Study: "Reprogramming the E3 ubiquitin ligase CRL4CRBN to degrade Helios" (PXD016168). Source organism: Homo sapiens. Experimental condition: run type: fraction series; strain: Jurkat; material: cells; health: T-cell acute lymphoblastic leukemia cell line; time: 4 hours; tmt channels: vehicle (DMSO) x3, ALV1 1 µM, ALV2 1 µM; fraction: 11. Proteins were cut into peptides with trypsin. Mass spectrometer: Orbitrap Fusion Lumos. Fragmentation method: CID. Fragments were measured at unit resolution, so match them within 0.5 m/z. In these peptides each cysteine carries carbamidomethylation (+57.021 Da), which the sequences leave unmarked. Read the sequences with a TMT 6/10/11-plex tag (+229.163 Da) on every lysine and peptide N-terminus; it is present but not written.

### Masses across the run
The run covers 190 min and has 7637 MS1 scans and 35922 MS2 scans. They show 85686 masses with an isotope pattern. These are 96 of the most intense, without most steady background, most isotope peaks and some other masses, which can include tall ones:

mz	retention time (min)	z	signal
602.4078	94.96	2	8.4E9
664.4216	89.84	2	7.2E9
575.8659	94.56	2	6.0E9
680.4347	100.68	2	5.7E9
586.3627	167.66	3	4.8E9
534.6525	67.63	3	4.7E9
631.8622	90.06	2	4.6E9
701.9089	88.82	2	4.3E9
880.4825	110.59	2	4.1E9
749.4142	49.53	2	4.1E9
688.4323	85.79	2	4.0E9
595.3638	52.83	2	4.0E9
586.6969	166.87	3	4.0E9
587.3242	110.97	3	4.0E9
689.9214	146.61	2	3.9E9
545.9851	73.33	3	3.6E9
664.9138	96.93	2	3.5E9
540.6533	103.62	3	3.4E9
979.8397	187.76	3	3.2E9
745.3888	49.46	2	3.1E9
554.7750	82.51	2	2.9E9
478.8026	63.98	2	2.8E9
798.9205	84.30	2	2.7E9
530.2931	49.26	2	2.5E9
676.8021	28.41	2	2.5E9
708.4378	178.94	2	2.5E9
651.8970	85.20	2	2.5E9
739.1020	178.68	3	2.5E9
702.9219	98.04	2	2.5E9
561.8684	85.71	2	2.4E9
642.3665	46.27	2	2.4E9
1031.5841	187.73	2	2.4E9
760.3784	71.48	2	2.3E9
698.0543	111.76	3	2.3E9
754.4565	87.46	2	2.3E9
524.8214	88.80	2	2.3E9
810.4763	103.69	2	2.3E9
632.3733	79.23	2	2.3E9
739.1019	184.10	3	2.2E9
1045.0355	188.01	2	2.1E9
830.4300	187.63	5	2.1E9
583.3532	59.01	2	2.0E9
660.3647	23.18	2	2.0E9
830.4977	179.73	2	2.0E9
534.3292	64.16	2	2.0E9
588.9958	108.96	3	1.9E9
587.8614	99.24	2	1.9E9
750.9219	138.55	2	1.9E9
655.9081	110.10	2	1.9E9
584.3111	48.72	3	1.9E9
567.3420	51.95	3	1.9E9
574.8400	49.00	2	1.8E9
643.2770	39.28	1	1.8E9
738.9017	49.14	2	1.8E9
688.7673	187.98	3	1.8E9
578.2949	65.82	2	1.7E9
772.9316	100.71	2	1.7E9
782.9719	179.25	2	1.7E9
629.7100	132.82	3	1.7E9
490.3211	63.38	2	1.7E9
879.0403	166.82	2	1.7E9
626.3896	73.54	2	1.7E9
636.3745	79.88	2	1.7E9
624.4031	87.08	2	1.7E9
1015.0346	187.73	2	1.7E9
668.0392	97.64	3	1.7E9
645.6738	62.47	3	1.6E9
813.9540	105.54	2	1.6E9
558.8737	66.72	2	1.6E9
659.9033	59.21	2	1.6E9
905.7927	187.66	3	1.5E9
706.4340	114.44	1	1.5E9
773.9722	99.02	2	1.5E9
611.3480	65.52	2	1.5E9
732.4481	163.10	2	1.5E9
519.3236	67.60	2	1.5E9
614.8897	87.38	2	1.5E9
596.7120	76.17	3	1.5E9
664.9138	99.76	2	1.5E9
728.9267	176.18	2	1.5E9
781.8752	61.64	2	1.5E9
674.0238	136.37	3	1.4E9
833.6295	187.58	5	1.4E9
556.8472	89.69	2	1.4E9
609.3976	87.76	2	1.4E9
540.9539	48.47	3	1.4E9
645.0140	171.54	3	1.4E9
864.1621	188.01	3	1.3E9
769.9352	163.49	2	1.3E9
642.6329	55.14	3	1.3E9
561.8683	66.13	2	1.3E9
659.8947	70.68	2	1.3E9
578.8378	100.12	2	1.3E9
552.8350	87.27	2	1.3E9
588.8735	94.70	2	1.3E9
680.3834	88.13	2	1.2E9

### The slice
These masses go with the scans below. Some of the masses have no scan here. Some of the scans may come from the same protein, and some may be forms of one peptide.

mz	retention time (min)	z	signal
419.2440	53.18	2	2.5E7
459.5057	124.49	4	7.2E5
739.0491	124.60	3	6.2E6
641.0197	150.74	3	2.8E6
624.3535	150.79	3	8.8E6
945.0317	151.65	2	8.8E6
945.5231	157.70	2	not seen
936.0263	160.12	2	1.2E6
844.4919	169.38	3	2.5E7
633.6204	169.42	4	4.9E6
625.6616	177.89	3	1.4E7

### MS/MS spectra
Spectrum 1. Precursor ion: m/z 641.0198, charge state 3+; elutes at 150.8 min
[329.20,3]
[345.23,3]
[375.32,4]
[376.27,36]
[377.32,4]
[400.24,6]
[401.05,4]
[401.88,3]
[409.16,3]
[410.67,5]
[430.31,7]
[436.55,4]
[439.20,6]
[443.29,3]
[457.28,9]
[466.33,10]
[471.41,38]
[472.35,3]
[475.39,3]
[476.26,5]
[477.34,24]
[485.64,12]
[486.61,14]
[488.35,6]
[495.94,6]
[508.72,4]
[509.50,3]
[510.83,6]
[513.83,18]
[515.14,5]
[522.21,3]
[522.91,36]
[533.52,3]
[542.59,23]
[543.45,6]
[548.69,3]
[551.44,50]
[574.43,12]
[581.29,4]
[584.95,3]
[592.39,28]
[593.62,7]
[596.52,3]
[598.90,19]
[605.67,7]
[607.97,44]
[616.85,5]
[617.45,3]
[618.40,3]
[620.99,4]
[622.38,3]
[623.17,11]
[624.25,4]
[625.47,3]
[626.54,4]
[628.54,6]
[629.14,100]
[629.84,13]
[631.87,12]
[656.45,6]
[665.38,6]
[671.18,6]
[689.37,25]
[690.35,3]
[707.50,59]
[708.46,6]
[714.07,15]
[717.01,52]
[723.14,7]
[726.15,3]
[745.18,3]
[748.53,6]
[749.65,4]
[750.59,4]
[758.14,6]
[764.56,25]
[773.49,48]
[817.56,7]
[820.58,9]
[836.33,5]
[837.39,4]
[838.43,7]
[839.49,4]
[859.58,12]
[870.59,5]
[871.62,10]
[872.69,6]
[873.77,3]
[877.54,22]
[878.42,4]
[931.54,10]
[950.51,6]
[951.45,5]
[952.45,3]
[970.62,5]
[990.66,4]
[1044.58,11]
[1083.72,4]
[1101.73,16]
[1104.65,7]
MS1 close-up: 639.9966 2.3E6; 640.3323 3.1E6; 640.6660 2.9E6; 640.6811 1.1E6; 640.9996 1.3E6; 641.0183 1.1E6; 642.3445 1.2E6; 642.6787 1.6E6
Peak annotations: y1 (376.27); y2 (477.34); y3 (592.39); y4 (707.50); y5 (820.58); y6 (877.54); y7 (990.66); y8 (1104.65); y9^2 (616.85); b2 (471.41); b4 (817.56); b5 (931.54); b5^2 (466.33); b6 (1044.58); b6^2 (522.91); b7 (1101.73); b7^2 (551.44); b8^2 (607.97); b11^2 (773.49); y3-H2O (574.43); y10-H2O^2 (717.01); b6-H2O^2 (513.83); b7-H2O^2 (542.59); b8-H2O^2 (598.90); b10-H2O^2 (714.07); b11-H2O^2 (764.56); b3 or y4-H2O (689.37); y1+i (377.32); b2+i (472.35); y4+i (708.46); y6+i (878.42)
Best match: QIW[+31.9898]QNLGLDDTK
Match probability: 90%
Protein: Alanine--tRNA ligase, cytoplasmic (AARS1, P49588)

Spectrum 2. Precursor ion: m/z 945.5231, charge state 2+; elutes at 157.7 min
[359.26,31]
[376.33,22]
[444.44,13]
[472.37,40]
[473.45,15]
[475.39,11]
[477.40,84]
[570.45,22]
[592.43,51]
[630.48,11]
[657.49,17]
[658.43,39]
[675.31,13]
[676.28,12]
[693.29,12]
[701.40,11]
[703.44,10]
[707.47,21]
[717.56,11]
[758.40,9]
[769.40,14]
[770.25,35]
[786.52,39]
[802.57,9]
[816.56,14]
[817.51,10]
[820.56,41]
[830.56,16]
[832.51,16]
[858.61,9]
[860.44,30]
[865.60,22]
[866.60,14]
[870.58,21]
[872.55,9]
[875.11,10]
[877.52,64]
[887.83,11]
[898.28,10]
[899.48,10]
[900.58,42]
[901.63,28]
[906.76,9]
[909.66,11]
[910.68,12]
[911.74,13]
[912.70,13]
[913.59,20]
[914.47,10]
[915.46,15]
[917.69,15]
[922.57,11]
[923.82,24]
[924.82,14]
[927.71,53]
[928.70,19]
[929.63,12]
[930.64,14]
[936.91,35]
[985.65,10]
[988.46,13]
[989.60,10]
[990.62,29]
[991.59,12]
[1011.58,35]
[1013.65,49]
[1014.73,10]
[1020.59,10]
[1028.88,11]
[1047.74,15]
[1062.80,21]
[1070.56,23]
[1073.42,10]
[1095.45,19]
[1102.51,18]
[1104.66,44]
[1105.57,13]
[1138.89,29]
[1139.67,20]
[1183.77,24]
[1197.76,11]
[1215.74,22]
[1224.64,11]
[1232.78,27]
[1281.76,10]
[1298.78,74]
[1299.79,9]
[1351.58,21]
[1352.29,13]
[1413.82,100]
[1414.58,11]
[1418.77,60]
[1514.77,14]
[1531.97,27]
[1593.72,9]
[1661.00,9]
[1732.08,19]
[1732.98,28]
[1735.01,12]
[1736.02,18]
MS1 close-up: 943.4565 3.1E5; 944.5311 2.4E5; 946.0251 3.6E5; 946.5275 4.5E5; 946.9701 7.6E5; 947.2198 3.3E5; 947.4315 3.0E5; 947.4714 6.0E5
Relative to scan 1, the neutral mass is about 31.01 Da lighter. The peaks in common include that scan's y1, y2, y3, y4, y5, y6, y7 and y8. Moved by the same mass: scan 1's b4 to 786.52, b5 to 900.58, b6 to 1013.65, b7 to 1070.56.
Peak annotations: y1 (376.33); y2 (477.40); y3 (592.43); y4 (707.47); y5 (820.56); y6 (877.52); y7 (990.62); y8 (1104.66); y9 (1232.78); y10 (1418.77); y11 (1531.97); b1 (359.26); b2 (472.37); b3 (658.43); b4 (786.52); b5 (900.58); b6 (1013.65); b7 (1070.56); b8 (1183.77); b9 (1298.78); b10 (1413.82); b11 (1514.77); y5-H2O (802.57); y9-NH3 (1215.74); b4-NH3 (769.40); b9-NH3 (1281.76); a2 (444.44); a3 (630.48); a5 (872.55); a6 (985.65); precursor-H2O^2 (936.91); b2+i (473.45); b5+i (901.63); y7+i (991.59); b6+i (1014.73); y8+i (1105.57); b9+i (1299.79)
Best match: Q[+0.9840]IWQNLGLDDTK
Match probability: 99%
Protein: Alanine--tRNA ligase, cytoplasmic (AARS1, P49588)

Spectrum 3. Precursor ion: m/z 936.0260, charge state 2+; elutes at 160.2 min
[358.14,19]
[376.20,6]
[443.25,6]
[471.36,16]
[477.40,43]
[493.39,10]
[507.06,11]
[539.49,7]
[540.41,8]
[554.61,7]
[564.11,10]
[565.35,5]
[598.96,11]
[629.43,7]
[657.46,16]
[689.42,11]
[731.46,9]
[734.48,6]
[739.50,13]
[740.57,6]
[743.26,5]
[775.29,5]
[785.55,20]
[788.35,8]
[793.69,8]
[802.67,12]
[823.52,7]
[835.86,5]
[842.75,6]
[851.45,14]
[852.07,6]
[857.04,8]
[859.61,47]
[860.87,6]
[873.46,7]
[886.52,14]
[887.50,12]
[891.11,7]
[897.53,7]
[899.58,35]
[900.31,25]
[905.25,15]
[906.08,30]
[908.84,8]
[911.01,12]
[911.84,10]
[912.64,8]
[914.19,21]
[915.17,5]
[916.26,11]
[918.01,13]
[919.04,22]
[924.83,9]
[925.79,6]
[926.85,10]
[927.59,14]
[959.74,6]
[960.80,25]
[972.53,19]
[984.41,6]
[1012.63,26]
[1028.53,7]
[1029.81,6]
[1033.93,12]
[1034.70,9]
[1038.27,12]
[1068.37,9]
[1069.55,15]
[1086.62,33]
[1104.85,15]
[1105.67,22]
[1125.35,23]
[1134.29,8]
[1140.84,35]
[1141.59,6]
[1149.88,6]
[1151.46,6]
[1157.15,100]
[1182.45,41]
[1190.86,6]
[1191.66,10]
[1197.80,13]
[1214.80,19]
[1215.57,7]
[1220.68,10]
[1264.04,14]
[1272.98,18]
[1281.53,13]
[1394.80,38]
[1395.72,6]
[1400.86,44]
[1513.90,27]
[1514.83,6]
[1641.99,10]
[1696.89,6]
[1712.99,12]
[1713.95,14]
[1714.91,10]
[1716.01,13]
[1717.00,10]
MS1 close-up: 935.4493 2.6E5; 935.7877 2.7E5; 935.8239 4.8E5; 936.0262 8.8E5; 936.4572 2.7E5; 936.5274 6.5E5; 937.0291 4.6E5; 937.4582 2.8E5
Peak annotations: y1 (376.20); y2 (477.40); y4 (689.42); y5 (802.67); y6 (859.61); y7 (972.53); y8 (1086.62); y9 (1214.80); y10 (1400.86); y11 (1513.90); b2 (471.36); b3 (657.46); b4 (785.55); b5 (899.58); b6 (1012.63); b10 (1394.80); a2 (443.25); a3 (629.43); b7 or y8-NH3 (1069.55); b10+i (1395.72); y11+i (1514.83)
Best match: QIWQNLGLD[-18.0106]DTK
Match probability: 45%
Other candidates: QIWQNLGLDD[-18.0106]TK [45%]
Protein: Alanine--tRNA ligase, cytoplasmic (AARS1, P49588)

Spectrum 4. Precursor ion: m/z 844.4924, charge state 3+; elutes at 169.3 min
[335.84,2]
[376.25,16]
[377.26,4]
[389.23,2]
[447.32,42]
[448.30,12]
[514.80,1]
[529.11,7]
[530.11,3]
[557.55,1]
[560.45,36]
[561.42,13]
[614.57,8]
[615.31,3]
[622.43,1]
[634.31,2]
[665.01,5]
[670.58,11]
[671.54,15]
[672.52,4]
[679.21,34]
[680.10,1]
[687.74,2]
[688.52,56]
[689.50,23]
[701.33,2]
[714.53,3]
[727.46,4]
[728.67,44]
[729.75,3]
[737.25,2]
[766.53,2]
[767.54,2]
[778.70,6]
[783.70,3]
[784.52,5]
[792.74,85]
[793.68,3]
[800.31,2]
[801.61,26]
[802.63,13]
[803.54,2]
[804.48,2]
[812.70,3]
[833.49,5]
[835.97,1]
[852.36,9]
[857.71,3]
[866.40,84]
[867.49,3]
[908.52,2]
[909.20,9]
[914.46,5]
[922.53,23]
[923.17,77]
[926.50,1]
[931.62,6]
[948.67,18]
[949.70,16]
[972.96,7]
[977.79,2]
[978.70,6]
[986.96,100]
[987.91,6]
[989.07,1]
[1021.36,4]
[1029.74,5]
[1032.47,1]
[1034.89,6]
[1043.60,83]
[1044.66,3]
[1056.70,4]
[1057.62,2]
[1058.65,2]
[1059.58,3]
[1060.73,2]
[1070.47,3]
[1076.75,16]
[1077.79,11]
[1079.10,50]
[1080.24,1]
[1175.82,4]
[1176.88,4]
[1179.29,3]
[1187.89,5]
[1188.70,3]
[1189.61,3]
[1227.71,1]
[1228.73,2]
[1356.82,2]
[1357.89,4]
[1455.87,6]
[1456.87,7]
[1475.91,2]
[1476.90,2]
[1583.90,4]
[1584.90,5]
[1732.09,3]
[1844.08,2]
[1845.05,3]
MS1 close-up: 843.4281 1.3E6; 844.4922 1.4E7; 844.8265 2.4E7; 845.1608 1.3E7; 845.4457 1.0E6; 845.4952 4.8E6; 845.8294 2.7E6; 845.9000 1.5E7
Peak annotations: y1 (376.25); y2 (447.32); y3 (560.45); y4 (688.52); y5 (801.61); y6 (948.67); y7 (1076.75); y8 (1175.82); y11 (1475.91); b4 (727.46); b7 (1056.70); b9 (1227.71); b10 (1356.82); b10^2 (679.21); b11 (1455.87); b11^2 (728.67); b12 (1583.90); b12^2 (792.74); b13^2 (866.40); b14 (1844.08); b14^2 (922.53); b15^2 (986.96); y4-NH3 (671.54); y5-NH3 (784.52); y6-NH3 (931.62); y7-H2O (1058.65); b9^2 or b3 (614.57); y4-H2O or b10-NH3^2 (670.58); y1+i (377.26); y2+i (448.30); y3+i (561.42); y4-NH3+i (672.52); y4+i (689.50); y5+i (802.63); b7+i (1057.62); y7+i (1077.79); b14+i (1845.05)
Best match: RVEILSEGNEVQFIQLAK
Match probability: 99%
Protein: Rac GTPase-activating protein 1 (RACGAP1, Q9H0H5)

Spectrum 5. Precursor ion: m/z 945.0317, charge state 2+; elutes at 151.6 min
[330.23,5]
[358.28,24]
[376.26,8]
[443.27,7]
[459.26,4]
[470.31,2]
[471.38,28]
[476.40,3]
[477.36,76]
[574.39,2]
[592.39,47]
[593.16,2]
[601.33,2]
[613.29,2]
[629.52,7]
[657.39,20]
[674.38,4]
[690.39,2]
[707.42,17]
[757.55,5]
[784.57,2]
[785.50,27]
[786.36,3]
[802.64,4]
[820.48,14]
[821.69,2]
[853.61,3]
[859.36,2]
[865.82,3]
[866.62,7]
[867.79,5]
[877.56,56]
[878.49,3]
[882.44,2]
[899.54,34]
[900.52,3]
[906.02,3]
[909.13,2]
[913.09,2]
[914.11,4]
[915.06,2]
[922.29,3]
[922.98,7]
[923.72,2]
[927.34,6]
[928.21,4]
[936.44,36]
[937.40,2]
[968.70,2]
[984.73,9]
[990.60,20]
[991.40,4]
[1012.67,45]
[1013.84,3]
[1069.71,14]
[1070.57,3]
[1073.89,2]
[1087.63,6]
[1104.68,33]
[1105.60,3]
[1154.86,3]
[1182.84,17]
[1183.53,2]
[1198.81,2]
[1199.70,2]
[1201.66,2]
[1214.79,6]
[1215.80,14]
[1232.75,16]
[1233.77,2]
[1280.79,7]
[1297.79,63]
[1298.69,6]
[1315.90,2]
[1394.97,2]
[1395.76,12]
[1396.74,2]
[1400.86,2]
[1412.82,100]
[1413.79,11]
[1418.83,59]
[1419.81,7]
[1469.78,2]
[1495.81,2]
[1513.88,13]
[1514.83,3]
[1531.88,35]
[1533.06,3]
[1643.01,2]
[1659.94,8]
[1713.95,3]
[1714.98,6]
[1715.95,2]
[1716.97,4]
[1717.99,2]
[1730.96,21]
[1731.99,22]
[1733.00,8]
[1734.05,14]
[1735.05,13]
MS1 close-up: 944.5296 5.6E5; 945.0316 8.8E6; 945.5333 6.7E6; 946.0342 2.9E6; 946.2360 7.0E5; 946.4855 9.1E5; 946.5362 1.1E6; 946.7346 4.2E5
Compared with scan 2, the neutral mass is about 0.98 Da lighter. Recurring here: scan 2's y4, y5, y6, y7, y8, y9, y10 and y11.
Peak annotations: y1 (376.26); y2 (477.36); y3 (592.39); y4 (707.42); y5 (820.48); y6 (877.56); y7 (990.60); y8 (1104.68); y9 (1232.75); y10 (1418.83); y11 (1531.88); b1 (358.28); b2 (471.38); b3 (657.39); b4 (785.50); b5 (899.54); b6 (1012.67); b7 (1069.71); b8 (1182.84); b9 (1297.79); b10 (1412.82); b11 (1513.88); y3-H2O (574.39); y4-NH3 (690.39); y8-NH3 (1087.63); y9-H2O (1214.79); y10-H2O (1400.86); b5-NH3 (882.44); b9-NH3 (1280.79); b10-NH3 (1395.76); b11-H2O (1495.81); a1 (330.23); a3 (629.52); a4 (757.55); a6 (984.73); precursor-H2O^2 (936.44); b4+i (786.36); y6+i (878.49); b5+i (900.52); y7+i (991.40); b6+i (1013.84); b7+i (1070.57); y8+i (1105.60); y9+i (1233.77); b9+i (1298.69); b10-NH3+i (1396.74); b10+i (1413.79); y10+i (1419.81); y11+i (1533.06)
Best match: QIWQNLGLDDTK
Match probability: 99%
Protein: Alanine--tRNA ligase, cytoplasmic (AARS1, P49588)

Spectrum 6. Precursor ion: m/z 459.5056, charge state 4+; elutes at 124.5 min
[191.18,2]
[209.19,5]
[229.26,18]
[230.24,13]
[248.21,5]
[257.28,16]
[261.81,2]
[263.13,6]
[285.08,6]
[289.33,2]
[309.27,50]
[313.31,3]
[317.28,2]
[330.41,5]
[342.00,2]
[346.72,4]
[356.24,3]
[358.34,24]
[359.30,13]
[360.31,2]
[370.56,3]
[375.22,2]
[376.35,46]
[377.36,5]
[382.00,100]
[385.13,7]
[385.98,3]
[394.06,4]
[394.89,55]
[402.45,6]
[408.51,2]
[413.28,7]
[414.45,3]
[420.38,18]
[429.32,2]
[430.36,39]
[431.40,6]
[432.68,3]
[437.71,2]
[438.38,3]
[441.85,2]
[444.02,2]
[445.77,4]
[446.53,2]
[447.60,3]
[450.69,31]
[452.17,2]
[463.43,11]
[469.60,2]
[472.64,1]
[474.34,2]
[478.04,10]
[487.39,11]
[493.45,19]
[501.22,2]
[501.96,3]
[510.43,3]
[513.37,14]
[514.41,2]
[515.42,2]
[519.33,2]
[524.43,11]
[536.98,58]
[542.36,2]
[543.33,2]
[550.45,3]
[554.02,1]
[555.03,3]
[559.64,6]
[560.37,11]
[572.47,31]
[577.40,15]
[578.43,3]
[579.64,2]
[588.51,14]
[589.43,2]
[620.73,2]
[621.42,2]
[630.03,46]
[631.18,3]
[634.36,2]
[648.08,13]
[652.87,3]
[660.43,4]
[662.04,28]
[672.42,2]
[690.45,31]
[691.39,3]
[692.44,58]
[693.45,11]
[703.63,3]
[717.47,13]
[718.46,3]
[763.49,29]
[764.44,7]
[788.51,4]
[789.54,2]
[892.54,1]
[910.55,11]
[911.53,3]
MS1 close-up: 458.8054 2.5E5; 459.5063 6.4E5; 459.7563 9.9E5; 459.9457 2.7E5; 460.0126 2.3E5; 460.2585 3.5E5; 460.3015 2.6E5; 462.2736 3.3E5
Peak annotations: y1 (376.35); y2 (513.37); y2^2 (257.28); y3 (660.43); y4 (717.47); y5 (788.51); y5^2 (394.89); y6^2 (463.43); y6^3 (309.27); y7^2 (536.98); y8^2 (572.47); y8^3 (382.00); y9^2 (630.03); y9^3 (420.38); b1 (317.28); b2 (430.36); b3 (577.40); b4 (692.44); b5 (763.49); b6 (910.55); b7^2 (524.43); b9^2 (588.51); b10^2 (662.04); b11^3 (487.39); y1-H2O or y7^3 (358.34); y1+i (377.36); b2+i (431.40); y2+i (514.41); b3+i (578.43); b4+i (693.45); y4+i (718.46); b5+i (764.44); y5+i (789.54); b6+i (911.53)
Best match: SLFDAFHAGFHK
Match probability: 99%
Protein: Probable E3 ubiquitin-protein ligase HERC4 (HERC4, Q5GLZ8)

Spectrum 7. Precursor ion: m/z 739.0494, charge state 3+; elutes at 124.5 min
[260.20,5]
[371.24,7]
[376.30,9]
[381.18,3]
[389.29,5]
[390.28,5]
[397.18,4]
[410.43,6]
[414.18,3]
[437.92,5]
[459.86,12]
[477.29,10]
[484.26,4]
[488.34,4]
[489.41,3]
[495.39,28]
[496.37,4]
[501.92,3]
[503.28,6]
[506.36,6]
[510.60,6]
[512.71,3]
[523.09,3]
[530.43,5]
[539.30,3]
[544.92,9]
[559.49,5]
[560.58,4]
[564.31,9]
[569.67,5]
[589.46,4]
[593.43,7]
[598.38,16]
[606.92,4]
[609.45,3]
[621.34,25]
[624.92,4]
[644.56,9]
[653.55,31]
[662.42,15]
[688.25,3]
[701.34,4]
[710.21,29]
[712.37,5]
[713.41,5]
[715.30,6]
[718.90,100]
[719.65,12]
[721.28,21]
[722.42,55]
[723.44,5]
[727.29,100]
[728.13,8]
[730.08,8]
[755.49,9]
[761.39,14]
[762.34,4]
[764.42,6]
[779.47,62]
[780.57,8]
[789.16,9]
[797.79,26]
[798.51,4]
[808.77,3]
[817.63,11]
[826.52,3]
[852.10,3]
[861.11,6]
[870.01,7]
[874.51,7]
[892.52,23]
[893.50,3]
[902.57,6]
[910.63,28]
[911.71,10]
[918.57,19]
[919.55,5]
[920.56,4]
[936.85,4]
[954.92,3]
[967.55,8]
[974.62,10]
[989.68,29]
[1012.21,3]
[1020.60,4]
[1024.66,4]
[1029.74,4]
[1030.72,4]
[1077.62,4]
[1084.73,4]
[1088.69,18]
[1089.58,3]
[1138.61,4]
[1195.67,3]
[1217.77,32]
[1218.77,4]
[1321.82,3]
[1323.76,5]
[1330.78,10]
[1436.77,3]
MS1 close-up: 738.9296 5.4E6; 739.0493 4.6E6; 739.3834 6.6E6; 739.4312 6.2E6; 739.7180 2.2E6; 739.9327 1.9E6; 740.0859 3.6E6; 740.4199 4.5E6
Peak annotations: y3 (376.30); y4 (477.29); y5 (564.31); y6 (621.34); y7 (722.42); y8 (779.47); y9 (892.52); y10 (1020.60); y11 (1077.62); y11^2 (539.30); y13^2 (624.92); y14^2 (653.55); b2 (506.36); b3 (593.43); b6 (910.63); b7 (967.55); b8 (1024.66); b9 (1138.61); b10 (1195.67); b10^2 (598.38); b11 (1323.76); b11^2 (662.42); b12 (1436.77); b12^2 (718.90); b15^2 (826.52); b16^2 (870.01); y8-H2O (761.39); y9-H2O (874.51); y14-H2O^2 (644.56); b2-H2O (488.34); b14-H2O^2 (789.16); b15-H2O^2 (817.63); y15^2 or b12-H2O^2 (710.21); y7+i (723.44); y8-H2O+i (762.34); y8+i (780.57); y9+i (893.50); b6+i (911.71)
Best match: IYSFGLGGNGQLGTGSTSNR
Match probability: 99%
Protein: Probable E3 ubiquitin-protein ligase HERC4 (HERC4, Q5GLZ8)

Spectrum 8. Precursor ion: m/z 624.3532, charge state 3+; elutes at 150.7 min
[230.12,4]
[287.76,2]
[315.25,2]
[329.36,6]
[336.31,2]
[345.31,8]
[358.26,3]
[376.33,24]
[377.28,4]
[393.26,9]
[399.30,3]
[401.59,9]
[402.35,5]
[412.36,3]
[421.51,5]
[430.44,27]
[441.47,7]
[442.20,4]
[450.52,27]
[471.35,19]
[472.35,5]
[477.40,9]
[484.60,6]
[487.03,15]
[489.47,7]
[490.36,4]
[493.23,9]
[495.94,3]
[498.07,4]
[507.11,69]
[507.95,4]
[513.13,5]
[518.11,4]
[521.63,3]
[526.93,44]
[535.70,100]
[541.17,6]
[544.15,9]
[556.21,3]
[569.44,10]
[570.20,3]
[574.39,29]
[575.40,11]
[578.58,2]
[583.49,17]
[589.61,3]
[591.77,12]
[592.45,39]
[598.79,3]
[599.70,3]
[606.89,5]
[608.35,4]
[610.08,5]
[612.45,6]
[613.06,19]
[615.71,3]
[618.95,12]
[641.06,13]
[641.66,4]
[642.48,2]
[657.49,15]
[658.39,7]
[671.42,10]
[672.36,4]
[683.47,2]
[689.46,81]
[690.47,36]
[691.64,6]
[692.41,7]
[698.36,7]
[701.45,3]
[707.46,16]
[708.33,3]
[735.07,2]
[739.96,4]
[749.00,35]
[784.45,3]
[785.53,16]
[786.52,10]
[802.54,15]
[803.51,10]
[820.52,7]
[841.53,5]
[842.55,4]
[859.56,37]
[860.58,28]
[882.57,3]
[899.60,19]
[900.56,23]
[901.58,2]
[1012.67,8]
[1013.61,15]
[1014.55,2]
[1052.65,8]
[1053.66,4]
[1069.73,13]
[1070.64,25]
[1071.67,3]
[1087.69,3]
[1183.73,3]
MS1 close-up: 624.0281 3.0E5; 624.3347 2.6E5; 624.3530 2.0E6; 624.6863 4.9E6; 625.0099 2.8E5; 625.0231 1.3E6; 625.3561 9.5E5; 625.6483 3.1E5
Peak annotations: no assignments
Best match: no peptide assigned

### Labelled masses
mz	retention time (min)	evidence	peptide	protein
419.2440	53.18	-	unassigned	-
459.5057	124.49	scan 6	SLFDAFHAGFHK	HERC4
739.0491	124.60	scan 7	IYSFGLGGNGQLGTGSTSNR	HERC4
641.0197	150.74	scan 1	QIW[+31.9898]QNLGLDDTK	AARS1
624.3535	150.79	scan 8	unassigned	-
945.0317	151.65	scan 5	QIWQNLGLDDTK	AARS1
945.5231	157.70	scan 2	Q[+0.9840]IWQNLGLDDTK	AARS1
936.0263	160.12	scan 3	QIWQNLGLD[-18.0106]DTK (site uncertain)	AARS1
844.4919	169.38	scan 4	RVEILSEGNEVQFIQLAK	RACGAP1
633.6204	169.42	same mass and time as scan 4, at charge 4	RVEILSEGNEVQFIQLAK	RACGAP1
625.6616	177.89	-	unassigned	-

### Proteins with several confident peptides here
- Scans 6 and 7: 2 peptides of Probable E3 ubiquitin-protein ligase HERC4 (HERC4, Q5GLZ8). These scans cover residues 316-335 and 911-922 of its 1057 residues.